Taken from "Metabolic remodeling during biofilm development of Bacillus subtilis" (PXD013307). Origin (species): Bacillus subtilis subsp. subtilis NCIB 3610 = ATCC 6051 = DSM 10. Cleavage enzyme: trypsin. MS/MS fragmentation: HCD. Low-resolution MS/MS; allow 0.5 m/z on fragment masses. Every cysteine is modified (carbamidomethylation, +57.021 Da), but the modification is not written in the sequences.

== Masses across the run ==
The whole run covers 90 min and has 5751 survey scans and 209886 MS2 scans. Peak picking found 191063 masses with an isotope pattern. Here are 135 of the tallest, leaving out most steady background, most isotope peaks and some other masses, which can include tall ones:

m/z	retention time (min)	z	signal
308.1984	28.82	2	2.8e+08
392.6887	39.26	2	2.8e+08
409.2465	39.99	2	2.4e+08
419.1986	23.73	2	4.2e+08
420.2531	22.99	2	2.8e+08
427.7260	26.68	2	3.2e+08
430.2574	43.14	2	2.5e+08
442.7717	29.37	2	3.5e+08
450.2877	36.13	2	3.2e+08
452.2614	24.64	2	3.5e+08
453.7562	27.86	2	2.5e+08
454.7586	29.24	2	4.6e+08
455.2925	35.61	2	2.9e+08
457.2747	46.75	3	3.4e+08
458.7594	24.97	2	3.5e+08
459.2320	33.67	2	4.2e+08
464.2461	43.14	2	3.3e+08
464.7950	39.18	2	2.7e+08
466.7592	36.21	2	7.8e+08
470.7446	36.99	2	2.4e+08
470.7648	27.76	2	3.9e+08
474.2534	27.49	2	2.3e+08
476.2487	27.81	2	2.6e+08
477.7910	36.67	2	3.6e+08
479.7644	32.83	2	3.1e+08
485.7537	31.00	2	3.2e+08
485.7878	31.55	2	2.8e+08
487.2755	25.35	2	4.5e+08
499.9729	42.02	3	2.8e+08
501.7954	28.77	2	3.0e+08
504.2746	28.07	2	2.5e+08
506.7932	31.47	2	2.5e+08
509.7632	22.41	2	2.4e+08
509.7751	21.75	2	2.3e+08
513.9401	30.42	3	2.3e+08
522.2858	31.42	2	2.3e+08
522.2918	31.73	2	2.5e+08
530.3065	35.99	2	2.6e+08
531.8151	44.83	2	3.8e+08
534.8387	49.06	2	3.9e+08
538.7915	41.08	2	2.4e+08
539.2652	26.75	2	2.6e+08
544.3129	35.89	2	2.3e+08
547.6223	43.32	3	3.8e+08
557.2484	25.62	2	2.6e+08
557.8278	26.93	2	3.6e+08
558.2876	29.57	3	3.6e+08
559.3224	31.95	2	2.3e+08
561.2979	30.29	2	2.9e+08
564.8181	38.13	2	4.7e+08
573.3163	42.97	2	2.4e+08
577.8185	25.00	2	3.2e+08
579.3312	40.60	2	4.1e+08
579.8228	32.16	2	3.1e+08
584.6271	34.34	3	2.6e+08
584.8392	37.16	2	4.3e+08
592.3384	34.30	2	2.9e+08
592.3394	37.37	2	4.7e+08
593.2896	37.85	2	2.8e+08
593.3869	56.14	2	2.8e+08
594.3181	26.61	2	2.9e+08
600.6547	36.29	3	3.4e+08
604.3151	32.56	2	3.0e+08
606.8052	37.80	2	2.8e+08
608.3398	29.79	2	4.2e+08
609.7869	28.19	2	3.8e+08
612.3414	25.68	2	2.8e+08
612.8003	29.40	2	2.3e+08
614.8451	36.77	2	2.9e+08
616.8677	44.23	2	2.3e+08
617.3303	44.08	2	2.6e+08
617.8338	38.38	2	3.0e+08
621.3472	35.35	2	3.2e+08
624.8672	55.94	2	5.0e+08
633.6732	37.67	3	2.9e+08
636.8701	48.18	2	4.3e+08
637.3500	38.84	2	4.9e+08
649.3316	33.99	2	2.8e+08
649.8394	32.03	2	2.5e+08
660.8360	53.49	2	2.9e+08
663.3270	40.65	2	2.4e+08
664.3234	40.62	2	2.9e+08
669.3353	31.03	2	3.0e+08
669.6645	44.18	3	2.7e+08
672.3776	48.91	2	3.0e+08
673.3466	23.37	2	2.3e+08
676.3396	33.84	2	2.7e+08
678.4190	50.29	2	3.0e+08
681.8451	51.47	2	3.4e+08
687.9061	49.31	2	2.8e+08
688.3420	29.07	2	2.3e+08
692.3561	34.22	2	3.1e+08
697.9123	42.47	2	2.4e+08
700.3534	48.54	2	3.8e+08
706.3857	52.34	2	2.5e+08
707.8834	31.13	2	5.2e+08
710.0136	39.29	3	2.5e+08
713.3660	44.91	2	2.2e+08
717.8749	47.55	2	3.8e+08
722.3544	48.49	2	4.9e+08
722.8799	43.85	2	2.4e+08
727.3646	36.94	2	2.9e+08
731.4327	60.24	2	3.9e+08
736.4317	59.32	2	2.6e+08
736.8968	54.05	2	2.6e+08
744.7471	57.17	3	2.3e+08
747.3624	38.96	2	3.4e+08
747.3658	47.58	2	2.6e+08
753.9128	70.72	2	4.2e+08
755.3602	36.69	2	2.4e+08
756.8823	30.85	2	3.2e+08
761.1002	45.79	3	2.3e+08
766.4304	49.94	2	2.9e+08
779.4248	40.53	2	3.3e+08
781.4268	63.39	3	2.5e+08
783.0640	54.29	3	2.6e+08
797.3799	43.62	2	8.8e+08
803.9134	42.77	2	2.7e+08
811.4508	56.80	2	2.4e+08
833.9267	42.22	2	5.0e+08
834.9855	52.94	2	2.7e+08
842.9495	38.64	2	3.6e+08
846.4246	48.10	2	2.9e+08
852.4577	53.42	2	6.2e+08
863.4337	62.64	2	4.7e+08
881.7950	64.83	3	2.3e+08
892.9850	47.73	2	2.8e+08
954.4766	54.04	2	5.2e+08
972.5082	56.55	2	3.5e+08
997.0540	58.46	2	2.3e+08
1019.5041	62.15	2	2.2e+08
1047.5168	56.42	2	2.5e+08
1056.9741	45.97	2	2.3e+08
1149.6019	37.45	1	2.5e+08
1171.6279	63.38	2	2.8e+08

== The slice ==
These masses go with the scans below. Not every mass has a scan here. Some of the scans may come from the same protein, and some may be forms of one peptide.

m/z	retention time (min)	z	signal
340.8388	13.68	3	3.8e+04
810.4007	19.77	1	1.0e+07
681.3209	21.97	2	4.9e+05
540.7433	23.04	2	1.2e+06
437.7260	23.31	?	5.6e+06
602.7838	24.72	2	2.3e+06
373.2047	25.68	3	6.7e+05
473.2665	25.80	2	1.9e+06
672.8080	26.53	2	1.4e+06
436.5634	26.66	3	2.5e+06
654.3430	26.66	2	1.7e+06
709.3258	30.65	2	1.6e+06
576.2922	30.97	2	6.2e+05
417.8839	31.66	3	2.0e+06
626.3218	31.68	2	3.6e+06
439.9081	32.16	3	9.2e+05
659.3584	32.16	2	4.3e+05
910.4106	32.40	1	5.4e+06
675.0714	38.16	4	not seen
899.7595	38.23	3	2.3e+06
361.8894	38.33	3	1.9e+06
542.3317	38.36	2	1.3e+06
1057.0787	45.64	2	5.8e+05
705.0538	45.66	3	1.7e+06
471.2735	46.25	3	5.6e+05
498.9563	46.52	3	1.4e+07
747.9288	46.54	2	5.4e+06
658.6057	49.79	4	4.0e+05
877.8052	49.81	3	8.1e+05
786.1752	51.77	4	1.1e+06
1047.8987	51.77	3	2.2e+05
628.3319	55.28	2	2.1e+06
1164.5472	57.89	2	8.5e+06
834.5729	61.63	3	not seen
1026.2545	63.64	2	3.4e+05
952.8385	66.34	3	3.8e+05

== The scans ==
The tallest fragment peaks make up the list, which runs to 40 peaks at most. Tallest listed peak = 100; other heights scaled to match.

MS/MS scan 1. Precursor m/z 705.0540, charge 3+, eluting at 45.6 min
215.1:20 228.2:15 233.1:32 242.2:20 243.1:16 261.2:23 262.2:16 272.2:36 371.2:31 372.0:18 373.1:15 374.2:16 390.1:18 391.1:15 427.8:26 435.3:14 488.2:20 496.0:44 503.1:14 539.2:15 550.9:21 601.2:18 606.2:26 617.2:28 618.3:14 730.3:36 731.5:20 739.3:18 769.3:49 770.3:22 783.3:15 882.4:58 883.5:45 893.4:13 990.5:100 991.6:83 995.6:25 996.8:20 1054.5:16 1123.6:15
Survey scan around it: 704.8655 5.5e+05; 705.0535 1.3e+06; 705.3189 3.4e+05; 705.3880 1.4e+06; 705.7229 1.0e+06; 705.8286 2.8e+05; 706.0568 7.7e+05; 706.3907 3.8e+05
Call: VLQHQYLLQPYLNIQDK
Confidence: high
Competing matches: none
Peak annotations: 390.1 y3 +QDK | 503.1 y4 +I | 617.2 y5 +N | 730.3 y6 +L | 893.4 y7 +Y | 990.5 y8 +P | 496.0 y8++ | 606.2 b5 | 769.3 b6 +Y | 882.4 b7 +L | 995.6 b8 +L | 1123.6 b9 +Q | 550.9 y9-H2O++ | 618.3 y5 iso1 | 731.5 y6 iso1 | 770.3 b6 iso1

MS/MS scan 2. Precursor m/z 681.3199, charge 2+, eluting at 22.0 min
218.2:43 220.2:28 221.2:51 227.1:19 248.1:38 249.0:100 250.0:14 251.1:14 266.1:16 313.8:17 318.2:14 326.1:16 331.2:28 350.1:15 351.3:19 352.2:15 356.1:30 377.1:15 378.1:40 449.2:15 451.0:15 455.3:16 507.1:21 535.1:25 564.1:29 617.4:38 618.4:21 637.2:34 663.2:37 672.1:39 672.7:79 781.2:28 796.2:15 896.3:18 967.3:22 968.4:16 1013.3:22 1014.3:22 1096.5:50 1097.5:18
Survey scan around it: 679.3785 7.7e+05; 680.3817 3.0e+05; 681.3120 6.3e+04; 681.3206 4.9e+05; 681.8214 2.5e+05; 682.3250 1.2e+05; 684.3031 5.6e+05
Call: QHEADYSAELAK
Confidence: high
Competing matches: none
Peak annotations: 218.2 y2 +AK | 331.2 y3 +L | 781.2 y7 | 896.3 y8 +D | 967.3 y9 +A | 1096.5 y10 +E | 617.4 y11++ +H | 266.1 b2 +QH | 248.1 b2-H2O | 249.0 b2-NH3 | 377.1 b3-H2O | 378.1 b3-NH3 | 449.2 b4-NH3 | 564.1 b5-NH3 | 1013.3 b9-H2O | 1014.3 b9-NH3 | 672.7 parent-H2O++ | 968.4 y9 iso1 | 1097.5 y10 iso1

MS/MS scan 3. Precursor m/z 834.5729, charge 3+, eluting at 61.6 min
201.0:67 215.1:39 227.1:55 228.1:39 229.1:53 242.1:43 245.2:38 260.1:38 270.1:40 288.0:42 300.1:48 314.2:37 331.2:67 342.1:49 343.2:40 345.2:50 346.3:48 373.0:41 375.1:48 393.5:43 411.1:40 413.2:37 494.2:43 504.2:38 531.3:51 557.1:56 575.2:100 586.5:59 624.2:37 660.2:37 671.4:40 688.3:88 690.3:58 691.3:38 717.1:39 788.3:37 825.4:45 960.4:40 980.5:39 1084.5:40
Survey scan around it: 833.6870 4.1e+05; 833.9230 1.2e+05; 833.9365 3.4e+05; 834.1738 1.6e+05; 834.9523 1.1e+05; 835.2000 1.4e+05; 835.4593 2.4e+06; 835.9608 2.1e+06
Call: unknown

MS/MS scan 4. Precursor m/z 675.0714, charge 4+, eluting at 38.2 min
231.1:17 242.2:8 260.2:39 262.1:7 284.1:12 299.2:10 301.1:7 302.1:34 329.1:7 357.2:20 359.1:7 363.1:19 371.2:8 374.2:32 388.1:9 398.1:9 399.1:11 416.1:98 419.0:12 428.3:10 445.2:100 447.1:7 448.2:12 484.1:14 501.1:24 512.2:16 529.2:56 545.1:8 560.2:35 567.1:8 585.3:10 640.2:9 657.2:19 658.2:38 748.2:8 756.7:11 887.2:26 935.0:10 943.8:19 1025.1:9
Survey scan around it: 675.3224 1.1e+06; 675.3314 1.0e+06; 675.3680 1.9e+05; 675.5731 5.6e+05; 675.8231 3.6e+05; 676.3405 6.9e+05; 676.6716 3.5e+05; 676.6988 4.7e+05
Call: AIEGDYYIFNHQEIQQYHSVDK
Confidence: fairly high
Competing matches: none
Peak annotations: 262.1 y2 +DK | 448.2 y4 +SV | 585.3 y5 +H | 756.7 y12++ | 887.2 y14++ +FN | 943.8 y15++ +I | 1025.1 y16++ +Y | 371.2 b4 | 567.1 y5-H2O

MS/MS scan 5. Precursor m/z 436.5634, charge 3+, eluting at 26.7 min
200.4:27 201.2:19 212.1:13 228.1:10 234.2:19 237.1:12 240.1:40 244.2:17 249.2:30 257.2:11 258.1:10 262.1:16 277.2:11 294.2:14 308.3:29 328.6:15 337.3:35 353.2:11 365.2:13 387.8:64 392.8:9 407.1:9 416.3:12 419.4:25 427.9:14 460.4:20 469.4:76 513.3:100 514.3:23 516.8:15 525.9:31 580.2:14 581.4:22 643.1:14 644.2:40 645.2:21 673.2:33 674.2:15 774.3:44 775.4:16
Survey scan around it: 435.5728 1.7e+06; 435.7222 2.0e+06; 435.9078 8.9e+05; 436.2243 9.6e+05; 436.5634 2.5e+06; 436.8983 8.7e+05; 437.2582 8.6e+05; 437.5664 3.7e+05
Call: EQLYTCPLKR
Confidence: high
Competing matches: none
Peak annotations: 416.3 y3 +LKR | 513.3 y4 +P | 257.2 y4++ | 673.2 y5 +C | 337.3 y5++ | 774.3 y6 +T | 387.8 y6++ | 469.4 y7++ +Y | 525.9 y8++ +L | 353.2 b3-H2O | 514.3 y4 iso1 | 674.2 y5 iso1 | 775.4 y6 iso1

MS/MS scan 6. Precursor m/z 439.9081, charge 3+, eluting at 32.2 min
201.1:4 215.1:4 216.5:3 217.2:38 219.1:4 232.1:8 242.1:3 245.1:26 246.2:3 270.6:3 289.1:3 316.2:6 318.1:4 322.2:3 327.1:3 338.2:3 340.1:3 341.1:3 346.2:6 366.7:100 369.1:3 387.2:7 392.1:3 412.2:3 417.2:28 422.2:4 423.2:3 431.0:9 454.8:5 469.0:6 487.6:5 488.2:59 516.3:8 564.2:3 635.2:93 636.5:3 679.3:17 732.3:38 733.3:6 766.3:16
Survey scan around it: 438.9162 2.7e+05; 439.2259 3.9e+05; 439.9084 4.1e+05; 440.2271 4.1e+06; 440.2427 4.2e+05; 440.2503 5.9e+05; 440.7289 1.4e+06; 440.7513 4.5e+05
Call: ACILKPAFGAGGR
Confidence: high
Competing matches: none
Peak annotations: 289.1 y3 +GGR | 417.2 y5 +GA | 564.2 y6 +F | 635.2 y7 +A | 318.1 y7++ | 732.3 y8 +P | 366.7 y8++ | 431.0 y9++ +K | 327.1 b3-H2O | 733.3 y8 iso1

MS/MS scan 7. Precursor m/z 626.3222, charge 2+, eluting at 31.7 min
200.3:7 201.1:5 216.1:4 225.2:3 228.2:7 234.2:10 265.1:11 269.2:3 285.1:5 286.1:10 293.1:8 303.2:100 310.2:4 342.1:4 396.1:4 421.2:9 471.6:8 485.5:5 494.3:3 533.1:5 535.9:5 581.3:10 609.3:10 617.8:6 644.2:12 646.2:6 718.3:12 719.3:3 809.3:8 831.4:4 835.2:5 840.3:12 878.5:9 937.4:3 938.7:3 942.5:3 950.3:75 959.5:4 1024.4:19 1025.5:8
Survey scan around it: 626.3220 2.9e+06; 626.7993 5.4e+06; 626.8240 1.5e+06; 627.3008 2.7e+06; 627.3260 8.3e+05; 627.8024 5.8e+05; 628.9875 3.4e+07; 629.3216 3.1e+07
Call: YEQIHSFLSK
Confidence: high
Competing matches: none
Peak annotations: 234.2 y2 +SK | 494.3 y4 +FL | 581.3 y5 +S | 718.3 y6 +H | 831.4 y7 +I | 959.5 y8 +Q | 293.1 b2 +YE | 421.2 b3 +Q | 216.1 y2-H2O | 942.5 y8-NH3 | 265.1 a2 | 719.3 y6 iso1

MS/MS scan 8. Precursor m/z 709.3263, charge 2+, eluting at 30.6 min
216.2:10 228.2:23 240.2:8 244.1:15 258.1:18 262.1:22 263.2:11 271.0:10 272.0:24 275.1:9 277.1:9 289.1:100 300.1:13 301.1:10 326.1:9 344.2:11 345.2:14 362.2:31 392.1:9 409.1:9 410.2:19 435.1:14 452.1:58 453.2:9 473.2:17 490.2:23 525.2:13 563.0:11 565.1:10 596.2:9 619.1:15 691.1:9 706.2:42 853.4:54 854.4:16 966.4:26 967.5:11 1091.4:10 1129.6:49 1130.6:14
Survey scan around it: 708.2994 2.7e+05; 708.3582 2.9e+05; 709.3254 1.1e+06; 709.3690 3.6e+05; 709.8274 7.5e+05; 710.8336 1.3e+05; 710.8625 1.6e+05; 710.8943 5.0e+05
Call: CQYLFSEQSQK
Confidence: high
Competing matches: none
Peak annotations: 275.1 y2 +QK | 362.2 y3 +S | 490.2 y4 +Q | 619.1 y5 +E | 706.2 y6 +S | 853.4 y7 +F | 966.4 y8 +L | 1129.6 y9 +Y | 289.1 b2 +CQ | 452.1 b3 +Y | 565.1 b4 +L | 258.1 y2-NH3 | 344.2 y3-H2O | 473.2 y4-NH3 | 271.0 b2-H2O | 272.0 b2-NH3 | 435.1 b3-NH3 | 453.2 b3 iso1 | 854.4 y7 iso1 | 967.5 y8 iso1 | 1130.6 y9 iso1

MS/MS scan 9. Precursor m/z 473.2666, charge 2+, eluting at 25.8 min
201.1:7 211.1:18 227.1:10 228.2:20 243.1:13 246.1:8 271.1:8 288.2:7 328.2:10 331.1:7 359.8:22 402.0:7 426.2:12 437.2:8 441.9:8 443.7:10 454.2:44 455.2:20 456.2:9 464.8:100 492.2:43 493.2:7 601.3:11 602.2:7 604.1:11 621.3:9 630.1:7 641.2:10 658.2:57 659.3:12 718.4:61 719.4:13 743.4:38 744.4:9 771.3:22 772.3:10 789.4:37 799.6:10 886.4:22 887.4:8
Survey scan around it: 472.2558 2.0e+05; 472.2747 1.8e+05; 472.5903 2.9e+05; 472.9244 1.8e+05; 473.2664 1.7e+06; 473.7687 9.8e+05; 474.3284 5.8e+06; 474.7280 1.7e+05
Call: RAPEFGIR
Confidence: high
Competing matches: none
Peak annotations: 288.2 y2 +IR | 492.2 y4 +FG | 621.3 y5 +E | 718.4 y6 +P | 359.8 y6++ | 789.4 y7 +A | 228.2 b2 +RA | 454.2 b4 +PE | 601.3 b5 +F | 658.2 b6 +G | 771.3 b7 +I | 271.1 y2-NH3 | 328.2 y3-NH3 | 211.1 b2-NH3 | 437.2 b4-NH3 | 641.2 b6-NH3 | 426.2 a4 | 493.2 y4 iso1 | 659.3 b6 iso1 | 719.4 y6 iso1 | 772.3 b7 iso1

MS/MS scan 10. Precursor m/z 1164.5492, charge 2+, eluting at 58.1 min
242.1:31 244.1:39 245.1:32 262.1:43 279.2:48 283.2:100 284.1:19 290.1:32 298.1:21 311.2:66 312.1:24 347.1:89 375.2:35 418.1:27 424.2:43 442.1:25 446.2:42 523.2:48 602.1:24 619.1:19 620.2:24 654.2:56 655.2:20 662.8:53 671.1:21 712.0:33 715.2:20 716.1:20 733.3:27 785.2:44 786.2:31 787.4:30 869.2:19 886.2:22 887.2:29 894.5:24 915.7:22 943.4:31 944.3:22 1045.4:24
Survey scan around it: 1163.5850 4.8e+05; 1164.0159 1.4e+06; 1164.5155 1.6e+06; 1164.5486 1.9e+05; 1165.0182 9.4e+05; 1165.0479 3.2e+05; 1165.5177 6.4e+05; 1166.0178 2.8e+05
Call: no confident match

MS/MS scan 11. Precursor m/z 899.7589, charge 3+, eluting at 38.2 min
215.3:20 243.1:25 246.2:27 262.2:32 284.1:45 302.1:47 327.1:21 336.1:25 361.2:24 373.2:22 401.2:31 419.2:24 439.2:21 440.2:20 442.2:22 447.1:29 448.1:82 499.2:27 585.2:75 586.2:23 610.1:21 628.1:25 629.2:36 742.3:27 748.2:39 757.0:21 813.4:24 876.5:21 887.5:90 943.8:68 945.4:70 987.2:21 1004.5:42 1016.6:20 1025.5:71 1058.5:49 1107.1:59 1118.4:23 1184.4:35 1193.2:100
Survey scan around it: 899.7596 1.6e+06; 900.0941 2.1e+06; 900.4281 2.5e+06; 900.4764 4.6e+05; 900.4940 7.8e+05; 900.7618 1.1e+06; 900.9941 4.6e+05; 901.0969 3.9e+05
Same neutral mass as scan 4, in a different charge state and at about the same time. The peaks in common include that scan's y2, y4, y5 and y15++.
Call: AIEGDYYIFNHQEIQQYHSVDK
Confidence: fairly high
Competing matches: none
Peak annotations: 262.2 y2 +DK | 361.2 y3 +V | 448.1 y4 +S | 585.2 y5 +H | 748.2 y6 +Y | 876.5 y7 +Q | 1004.5 y8 +Q | 813.4 y13++ | 943.8 y15++ +IF | 629.2 y15+++ | 586.2 y5 iso1

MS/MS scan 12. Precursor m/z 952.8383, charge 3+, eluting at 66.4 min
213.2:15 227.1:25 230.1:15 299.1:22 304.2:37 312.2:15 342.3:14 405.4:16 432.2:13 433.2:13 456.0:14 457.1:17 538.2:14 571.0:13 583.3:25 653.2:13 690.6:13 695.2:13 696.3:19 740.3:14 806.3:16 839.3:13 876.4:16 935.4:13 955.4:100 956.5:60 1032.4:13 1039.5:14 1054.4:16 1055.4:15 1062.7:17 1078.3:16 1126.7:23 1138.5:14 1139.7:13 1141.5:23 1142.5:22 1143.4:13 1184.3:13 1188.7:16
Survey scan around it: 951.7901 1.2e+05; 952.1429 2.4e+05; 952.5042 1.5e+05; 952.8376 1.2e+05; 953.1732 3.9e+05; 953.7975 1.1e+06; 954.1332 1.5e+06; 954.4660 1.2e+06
Call: KQQVVLLDDVFSITQSVPYYLDER via the M+1 peak
Confidence: fairly high
Competing matches: none
Peak annotations: 304.2 y2 +ER | 695.2 y5 +YLD | 955.4 y7 +PY | 1054.4 y8 +V | 1141.5 y9 +S | 583.3 b5 | 696.3 b6 +L | 405.4 b7++ +L | 1039.5 b9 +DD | 1138.5 b10 +V | 956.5 y7 iso1 | 1139.7 b10 iso1

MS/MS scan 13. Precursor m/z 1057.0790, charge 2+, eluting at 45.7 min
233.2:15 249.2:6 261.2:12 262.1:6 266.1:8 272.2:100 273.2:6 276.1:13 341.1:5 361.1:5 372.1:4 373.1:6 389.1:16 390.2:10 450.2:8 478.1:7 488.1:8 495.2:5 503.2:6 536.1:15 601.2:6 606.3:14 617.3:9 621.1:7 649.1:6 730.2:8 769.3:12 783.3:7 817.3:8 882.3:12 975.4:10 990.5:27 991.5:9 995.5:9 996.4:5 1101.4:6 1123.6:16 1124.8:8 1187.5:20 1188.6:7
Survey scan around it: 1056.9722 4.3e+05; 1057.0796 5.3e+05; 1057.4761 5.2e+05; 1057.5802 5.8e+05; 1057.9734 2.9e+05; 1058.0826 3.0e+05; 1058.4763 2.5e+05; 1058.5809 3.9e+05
The same neutral mass as scan 1, at another charge and at about the same time. Recurring here: that scan's b6, b7, b8, b9, y4, y5, y6 and y8.
Call: VLQHQYLLQPYLNIQDK
Confidence: high
Competing matches: none
Peak annotations: 503.2 y4 | 617.3 y5 +N | 730.2 y6 +L | 990.5 y8 +PY | 341.1 b3 +VLQ | 478.1 b4 +H | 606.3 b5 +Q | 769.3 b6 +Y | 882.3 b7 +L | 995.5 b8 +L | 1123.6 b9 +Q | 372.1 y3-H2O | 373.1 y3-NH3 | 1101.4 y9-NH3 | 450.2 a4 | 991.5 y8 iso1 | 996.4 b8 iso1 | 1124.8 b9 iso1

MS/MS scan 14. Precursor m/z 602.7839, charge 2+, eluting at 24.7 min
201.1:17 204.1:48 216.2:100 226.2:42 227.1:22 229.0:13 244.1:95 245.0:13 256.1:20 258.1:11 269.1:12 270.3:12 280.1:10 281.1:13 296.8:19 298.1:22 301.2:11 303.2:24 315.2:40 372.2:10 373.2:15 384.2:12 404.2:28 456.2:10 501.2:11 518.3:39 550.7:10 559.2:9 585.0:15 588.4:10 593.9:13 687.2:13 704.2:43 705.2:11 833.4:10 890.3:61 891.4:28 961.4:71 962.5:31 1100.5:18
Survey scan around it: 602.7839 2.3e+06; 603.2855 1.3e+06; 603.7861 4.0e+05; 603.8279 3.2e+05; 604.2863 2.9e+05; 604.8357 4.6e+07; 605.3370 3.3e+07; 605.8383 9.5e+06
Call: NEAGEWNTVGK
Confidence: high
Competing matches: none
Peak annotations: 204.1 y2 +GK | 303.2 y3 +V | 404.2 y4 +T | 518.3 y5 +N | 704.2 y6 +W | 833.4 y7 +E | 890.3 y8 +G | 961.4 y9 +A | 244.1 b2 +NE | 315.2 b3 +A | 372.2 b4 +G | 501.2 b5 +E | 687.2 b6 +W | 226.2 b2-H2O | 298.1 b3-NH3 | 216.2 a2 | 593.9 parent-H2O++ | 705.2 y6 iso1 | 891.4 y8 iso1 | 962.5 y9 iso1

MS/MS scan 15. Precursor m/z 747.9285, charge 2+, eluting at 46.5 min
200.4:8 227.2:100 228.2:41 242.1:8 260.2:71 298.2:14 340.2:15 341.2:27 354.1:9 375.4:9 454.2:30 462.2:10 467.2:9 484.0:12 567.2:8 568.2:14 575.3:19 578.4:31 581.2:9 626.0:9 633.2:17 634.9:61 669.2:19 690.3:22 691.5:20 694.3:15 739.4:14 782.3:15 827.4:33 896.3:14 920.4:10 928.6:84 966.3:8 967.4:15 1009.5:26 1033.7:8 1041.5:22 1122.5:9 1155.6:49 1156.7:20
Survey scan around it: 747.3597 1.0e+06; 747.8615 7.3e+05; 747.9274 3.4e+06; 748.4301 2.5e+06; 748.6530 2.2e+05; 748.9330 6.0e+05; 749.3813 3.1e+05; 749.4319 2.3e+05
Call: IIINITHDLSDLK
Confidence: high
Competing matches: none
Peak annotations: 260.2 y2 +LK | 462.2 y4 +SD | 575.3 y5 +L | 690.3 y6 +D | 827.4 y7 +H | 928.6 y8 +T | 1041.5 y9 +I | 1155.6 y10 +N | 578.4 y10++ | 634.9 y11++ +I | 227.2 b2 +II | 340.2 b3 +I | 454.2 b4 +N | 567.2 b5 +I | 920.4 b8 +THD | 242.1 y2-H2O | 1156.7 y10 iso1

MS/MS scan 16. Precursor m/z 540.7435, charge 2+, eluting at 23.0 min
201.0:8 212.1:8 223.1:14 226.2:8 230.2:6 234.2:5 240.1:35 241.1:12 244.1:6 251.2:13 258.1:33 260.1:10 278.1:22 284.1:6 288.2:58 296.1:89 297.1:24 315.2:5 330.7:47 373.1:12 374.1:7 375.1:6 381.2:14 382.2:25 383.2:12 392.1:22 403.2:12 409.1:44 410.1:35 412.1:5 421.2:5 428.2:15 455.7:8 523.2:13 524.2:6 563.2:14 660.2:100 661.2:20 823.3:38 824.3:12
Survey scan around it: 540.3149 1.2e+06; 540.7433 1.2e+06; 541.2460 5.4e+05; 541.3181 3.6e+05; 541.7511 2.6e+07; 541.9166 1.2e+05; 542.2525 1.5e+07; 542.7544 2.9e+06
Call: EQYPCDIR
Confidence: high
Competing matches: none
Peak annotations: 288.2 y2 +IR | 403.2 y3 +D | 563.2 y4 +C | 660.2 y5 +P | 330.7 y5++ | 823.3 y6 +Y | 412.1 y6++ | 258.1 b2 +EQ | 421.2 b3 +Y | 240.1 b2-H2O | 230.2 a2 | 661.2 y5 iso1 | 824.3 y6 iso1

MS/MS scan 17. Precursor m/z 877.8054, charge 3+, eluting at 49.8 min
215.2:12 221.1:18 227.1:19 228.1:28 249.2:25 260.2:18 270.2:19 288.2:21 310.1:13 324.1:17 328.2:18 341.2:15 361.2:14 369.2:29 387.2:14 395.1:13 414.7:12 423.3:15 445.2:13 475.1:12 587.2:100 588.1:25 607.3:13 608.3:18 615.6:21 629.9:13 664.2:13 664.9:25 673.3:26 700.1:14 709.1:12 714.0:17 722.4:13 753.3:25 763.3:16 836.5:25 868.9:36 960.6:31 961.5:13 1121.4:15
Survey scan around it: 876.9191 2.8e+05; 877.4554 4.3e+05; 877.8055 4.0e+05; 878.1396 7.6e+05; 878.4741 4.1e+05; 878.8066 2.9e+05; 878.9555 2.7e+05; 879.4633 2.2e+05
Call: WTVLHDLQQHSVINPYIPETIK
Confidence: high
Competing matches: none
Peak annotations: 260.2 y2 +IK | 361.2 y3 +T | 587.2 y5 +PE | 960.6 y8 +PYI | 288.2 b2 +WT | 387.2 b3 +V | 1121.4 b9 | 629.9 b10++ +H | 673.3 b11++ +S | 836.5 b14++ +VIN | 270.2 b2-H2O | 369.2 b3-H2O | 714.0 b12-H2O++ | 588.1 y5 iso1 | 961.5 y8 iso1

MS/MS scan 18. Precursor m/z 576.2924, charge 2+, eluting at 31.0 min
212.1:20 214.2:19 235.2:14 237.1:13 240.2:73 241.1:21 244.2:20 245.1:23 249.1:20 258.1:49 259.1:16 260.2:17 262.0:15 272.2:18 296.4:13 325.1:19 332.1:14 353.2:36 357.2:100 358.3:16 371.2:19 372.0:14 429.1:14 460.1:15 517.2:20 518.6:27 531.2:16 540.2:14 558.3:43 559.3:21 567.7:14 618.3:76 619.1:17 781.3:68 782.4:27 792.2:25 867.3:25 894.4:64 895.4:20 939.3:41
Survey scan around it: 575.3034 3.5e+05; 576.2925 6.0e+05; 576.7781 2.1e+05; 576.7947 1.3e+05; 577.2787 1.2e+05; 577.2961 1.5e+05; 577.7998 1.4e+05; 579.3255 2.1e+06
Against scan 5, this peptide measures about 156.10 Da lighter. Moved by the same mass: that scan's y3 to 260.2 (y2 here), y4 to 357.2 (y3 here), y5 to 517.2 (y4 here), y6 to 618.3 (y5 here).
Call: EQLYTCPLK
Confidence: high
Competing matches: none
Peak annotations: 260.2 y2 +LK | 357.2 y3 +P | 517.2 y4 +C | 618.3 y5 +T | 781.3 y6 +Y | 894.4 y7 +L | 258.1 b2 +EQ | 371.2 b3 +L | 353.2 b3-H2O | 358.3 y3 iso1 | 619.1 y5 iso1 | 782.4 y6 iso1 | 895.4 y7 iso1

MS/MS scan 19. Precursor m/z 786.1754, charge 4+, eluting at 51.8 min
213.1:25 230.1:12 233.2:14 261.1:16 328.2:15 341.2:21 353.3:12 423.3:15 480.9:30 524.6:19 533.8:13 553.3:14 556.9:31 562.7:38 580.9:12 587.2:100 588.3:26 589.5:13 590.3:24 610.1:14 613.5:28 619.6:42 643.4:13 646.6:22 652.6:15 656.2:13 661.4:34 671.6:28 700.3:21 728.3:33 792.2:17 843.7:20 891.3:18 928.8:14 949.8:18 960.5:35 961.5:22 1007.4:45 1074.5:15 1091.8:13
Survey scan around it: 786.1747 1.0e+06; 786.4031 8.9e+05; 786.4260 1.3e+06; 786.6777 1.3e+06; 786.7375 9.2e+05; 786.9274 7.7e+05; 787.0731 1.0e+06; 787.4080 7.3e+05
Relative to scan 17, this peptide measures about 510.28 Da heavier. Shared peaks include that scan's y5 and y8. Moved by the same mass, divided by the ion's charge: that scan's b11++ to 928.8 (b16++ here), b14++ to 1091.8 (b19++ here).
Call: GLPDKWTVLHDLQQHSVINPYIPETIK
Confidence: fairly high
Competing matches: none
Peak annotations: 587.2 y5 | 700.3 y6 +I | 960.5 y8 +PY | 480.9 y8++ | 1074.5 y9 +N | 928.8 b16++ | 619.6 b16+++ | 652.6 b17+++ +V | 1091.8 b19++ +IN | 728.3 b19+++ | 588.3 y5 iso1 | 961.5 y8 iso1

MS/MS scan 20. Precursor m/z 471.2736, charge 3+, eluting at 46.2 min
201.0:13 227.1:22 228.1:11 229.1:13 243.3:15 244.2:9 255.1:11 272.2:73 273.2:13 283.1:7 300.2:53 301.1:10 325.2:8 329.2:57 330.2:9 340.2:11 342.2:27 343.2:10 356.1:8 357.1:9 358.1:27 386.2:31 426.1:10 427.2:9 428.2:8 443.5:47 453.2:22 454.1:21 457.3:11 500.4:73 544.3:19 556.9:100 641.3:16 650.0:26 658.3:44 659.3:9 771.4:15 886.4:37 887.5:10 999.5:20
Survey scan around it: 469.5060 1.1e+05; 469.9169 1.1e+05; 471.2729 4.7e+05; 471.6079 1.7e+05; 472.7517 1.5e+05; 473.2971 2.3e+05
Call: IWILDINSKPGR
Confidence: high
Competing matches: none
Peak annotations: 329.2 y3 +PGR | 457.3 y4 +K | 229.1 y4++ | 544.3 y5 +S | 658.3 y6 +N | 771.4 y7 +I | 386.2 y7++ | 886.4 y8 +D | 443.5 y8++ | 999.5 y9 +L | 500.4 y9++ | 556.9 y10++ +I | 650.0 y11++ +W | 300.2 b2 +IW | 641.3 b5 +ILD | 283.1 b2-NH3 | 272.2 a2 | 659.3 y6 iso1 | 887.5 y8 iso1

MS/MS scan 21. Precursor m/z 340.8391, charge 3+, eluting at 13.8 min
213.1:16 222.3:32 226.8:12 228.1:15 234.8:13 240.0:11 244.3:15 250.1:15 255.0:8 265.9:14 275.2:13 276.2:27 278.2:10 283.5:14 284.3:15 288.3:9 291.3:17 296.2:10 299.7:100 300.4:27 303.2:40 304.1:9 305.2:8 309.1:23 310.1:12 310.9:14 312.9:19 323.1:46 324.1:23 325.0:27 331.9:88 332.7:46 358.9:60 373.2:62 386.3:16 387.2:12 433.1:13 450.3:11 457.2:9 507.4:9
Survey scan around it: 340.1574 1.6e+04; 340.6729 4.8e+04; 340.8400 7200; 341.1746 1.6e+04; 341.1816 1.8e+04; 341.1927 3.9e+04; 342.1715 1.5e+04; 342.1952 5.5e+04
Call: YIQENPEK
Confidence: fairly high
Competing matches: none
Peak annotations: 276.2 y2 +EK | 244.3 y4++ +NP

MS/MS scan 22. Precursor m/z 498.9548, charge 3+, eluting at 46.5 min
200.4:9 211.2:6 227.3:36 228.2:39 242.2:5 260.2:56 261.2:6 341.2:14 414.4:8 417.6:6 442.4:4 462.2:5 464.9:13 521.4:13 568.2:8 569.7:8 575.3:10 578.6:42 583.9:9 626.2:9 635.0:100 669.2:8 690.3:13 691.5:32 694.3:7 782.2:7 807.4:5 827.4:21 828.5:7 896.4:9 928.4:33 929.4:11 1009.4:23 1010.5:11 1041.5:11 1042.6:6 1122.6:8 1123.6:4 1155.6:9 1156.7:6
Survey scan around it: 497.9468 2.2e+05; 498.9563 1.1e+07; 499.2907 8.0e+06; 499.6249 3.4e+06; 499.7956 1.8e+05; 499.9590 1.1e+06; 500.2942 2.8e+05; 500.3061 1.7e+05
Same neutral mass as scan 15, in a different charge state and at about the same time. Recurring here: scan 15's y5, y6, y7, y8, y9, y10, y10++ and y11++.
Call: IIINITHDLSDLK
Confidence: high
Competing matches: none
Peak annotations: 260.2 y2 +LK | 462.2 y4 +SD | 575.3 y5 +L | 690.3 y6 +D | 827.4 y7 +H | 414.4 y7++ | 928.4 y8 +T | 464.9 y8++ | 1041.5 y9 +I | 521.4 y9++ | 1155.6 y10 +N | 578.6 y10++ | 635.0 y11++ +I | 691.5 y12++ +I | 227.3 b2 +II | 242.2 y2-H2O | 828.5 y7 iso1 | 929.4 y8 iso1 | 1042.6 y9 iso1 | 1156.7 y10 iso1

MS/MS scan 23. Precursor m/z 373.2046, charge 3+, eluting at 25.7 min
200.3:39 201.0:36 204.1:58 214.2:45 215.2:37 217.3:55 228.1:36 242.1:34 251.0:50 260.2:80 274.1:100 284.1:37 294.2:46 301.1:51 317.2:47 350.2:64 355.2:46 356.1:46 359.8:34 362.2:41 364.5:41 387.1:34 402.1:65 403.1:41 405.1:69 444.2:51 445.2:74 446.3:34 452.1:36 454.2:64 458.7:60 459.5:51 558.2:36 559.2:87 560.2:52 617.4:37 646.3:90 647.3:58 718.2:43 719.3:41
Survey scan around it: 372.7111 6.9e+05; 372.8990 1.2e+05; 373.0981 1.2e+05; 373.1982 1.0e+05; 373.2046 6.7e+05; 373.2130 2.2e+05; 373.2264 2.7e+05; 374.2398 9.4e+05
Call: NITATYHIGK
Confidence: high
Competing matches: none
Peak annotations: 204.1 y2 +GK | 317.2 y3 +I | 454.2 y4 +H | 617.4 y5 +Y | 359.8 y6++ +T | 228.1 b2 +NI | 251.0 b5++ +TAT | 301.1 a3

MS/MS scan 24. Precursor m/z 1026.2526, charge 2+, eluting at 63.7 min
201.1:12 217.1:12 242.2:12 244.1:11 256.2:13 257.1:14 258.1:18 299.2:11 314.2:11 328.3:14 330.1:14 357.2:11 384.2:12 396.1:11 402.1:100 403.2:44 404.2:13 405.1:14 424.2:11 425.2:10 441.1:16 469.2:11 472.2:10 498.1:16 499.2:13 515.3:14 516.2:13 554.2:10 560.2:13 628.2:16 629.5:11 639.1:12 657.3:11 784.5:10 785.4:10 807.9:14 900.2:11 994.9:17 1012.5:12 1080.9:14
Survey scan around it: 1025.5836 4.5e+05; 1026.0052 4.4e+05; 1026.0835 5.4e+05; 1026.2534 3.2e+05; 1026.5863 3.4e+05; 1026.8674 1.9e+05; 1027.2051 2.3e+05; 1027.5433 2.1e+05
Call: not identified

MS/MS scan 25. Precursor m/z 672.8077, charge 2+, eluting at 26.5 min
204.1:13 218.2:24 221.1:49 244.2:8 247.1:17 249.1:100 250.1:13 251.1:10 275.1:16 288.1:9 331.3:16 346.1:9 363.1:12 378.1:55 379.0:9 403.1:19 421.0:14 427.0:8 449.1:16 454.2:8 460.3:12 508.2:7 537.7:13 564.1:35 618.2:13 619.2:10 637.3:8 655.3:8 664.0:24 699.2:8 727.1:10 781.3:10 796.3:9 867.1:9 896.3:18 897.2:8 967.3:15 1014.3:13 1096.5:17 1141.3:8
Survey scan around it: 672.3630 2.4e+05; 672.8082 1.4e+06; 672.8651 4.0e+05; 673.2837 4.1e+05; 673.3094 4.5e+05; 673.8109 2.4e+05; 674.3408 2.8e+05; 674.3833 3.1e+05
Against scan 2, this peptide measures about 17.02 Da lighter. Shared peaks include that scan's y2, y3, y7, y8, y9 and y10. Moved by the same mass: scan 2's b2 to 249.1.
Call: (-17.03)-QHEADYSAELAK
Confidence: high
Competing matches: none
Peak annotations: 218.2 y2 +AK | 331.3 y3 +L | 460.3 y4 +E | 618.2 y6 +SA | 781.3 y7 +Y | 896.3 y8 +D | 967.3 y9 +A | 1096.5 y10 +E | 249.1 b2 +(-17.03)-QH | 378.1 b3 +E | 449.1 b4 +A | 564.1 b5 +D | 1014.3 b9 | 508.2 b9++ | 796.3 b7-H2O | 221.1 a2 | 421.0 a4 | 699.2 a6 | 664.0 parent-H2O++ | 379.0 b3 iso1 | 897.2 y8 iso1

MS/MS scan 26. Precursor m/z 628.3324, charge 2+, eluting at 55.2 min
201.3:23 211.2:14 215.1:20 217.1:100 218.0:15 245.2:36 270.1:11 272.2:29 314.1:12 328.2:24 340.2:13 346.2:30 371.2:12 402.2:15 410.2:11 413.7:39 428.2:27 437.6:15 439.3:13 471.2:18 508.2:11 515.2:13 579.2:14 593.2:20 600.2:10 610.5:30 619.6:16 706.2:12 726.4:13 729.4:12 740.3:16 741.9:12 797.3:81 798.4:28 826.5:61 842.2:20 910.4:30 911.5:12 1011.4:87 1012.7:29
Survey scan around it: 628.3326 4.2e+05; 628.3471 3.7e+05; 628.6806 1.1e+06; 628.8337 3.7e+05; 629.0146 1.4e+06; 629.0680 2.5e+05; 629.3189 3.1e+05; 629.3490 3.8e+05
Call: MITLGFMSLSR
Confidence: high
Competing matches: none
Peak annotations: 593.2 y5 | 740.3 y6 +F | 797.3 y7 +G | 910.4 y8 +L | 1011.4 y9 +T | 245.2 b2 +MI | 346.2 b3 +T | 328.2 b3-H2O | 217.1 a2 | 798.4 y7 iso1 | 911.5 y8 iso1

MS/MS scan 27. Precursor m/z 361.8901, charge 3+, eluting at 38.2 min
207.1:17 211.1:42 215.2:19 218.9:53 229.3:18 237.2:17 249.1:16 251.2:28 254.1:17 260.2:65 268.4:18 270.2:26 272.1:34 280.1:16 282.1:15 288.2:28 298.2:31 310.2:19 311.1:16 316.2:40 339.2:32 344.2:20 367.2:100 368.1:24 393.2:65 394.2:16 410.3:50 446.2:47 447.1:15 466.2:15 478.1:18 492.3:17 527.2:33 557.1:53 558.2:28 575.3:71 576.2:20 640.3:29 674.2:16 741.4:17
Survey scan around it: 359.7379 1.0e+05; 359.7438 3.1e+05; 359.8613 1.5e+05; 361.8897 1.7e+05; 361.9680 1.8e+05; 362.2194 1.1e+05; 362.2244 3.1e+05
Call: AKPIVEWLK
Confidence: high
Competing matches: none
Peak annotations: 260.2 y2 +LK | 446.2 y3 +W | 575.3 y4 +E | 288.2 y4++ | 674.2 y5 +V | 410.3 b4 | 447.1 y3 iso1 | 576.2 y4 iso1

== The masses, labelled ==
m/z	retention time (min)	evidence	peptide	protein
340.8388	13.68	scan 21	YIQENPEK	yydI
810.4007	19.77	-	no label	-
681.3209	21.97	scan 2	QHEADYSAELAK	yheC
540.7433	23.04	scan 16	EQYPCDIR	yheC
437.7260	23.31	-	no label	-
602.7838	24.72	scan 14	NEAGEWNTVGK	yheC
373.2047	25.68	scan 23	NITATYHIGK	yheC
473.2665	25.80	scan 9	RAPEFGIR	yheC
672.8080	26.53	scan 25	(-17.03)-QHEADYSAELAK	yheC
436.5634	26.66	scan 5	EQLYTCPLKR	yheC
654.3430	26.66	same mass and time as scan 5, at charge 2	EQLYTCPLKR	yheC
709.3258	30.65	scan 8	CQYLFSEQSQK	yheC
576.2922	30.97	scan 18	EQLYTCPLK	yheC
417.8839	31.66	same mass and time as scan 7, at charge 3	YEQIHSFLSK	yheC
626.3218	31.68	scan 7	YEQIHSFLSK	yheC
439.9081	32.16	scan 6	ACILKPAFGAGGR	yheC
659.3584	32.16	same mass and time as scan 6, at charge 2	ACILKPAFGAGGR	yheC
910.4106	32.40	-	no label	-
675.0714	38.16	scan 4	AIEGDYYIFNHQEIQQYHSVDK	yydI
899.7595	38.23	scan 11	AIEGDYYIFNHQEIQQYHSVDK	yydI
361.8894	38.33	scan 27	AKPIVEWLK	yheC
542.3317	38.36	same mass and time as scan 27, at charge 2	AKPIVEWLK	yheC
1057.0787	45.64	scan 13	VLQHQYLLQPYLNIQDK	yheC
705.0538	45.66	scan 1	VLQHQYLLQPYLNIQDK	yheC
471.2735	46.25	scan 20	IWILDINSKPGR	yheC
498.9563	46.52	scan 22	IIINITHDLSDLK	yydI
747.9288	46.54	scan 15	IIINITHDLSDLK	yydI
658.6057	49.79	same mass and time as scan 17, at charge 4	WTVLHDLQQHSVINPYIPETIK	yheC
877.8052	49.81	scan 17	WTVLHDLQQHSVINPYIPETIK	yheC
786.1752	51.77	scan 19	GLPDKWTVLHDLQQHSVINPYIPETIK	yheC
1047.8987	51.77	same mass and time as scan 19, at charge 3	GLPDKWTVLHDLQQHSVINPYIPETIK	yheC
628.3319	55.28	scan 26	MITLGFMSLSR	yheC
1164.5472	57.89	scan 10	no label	-
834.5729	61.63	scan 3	no label	-
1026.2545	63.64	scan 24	no label	-
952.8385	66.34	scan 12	KQQVVLLDDVFSITQSVPYYLDER via the M+1 peak	yheC

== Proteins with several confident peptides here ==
- Scans 1, 2, 5, 6, 7, 8, 9, 12, 13, 14, 16, 17, 18, 19, 20, 23, 25, 26 and 27: 17 peptides of Endospore coat-associated protein YheC (yheC, O07544). These scans cover residues 1-31, 85-93, 104-130, 134-143, 146-158, 169-178, 198-222, 228-238, 271-294, 313-324 and 336-356 of its 363 residues.
- Scans 4, 11, 15, 21 and 22: 3 peptides of Probable peptide export ATP-binding protein YydI (yydI, Q45593). These scans cover residues 159-201 of its 209 residues.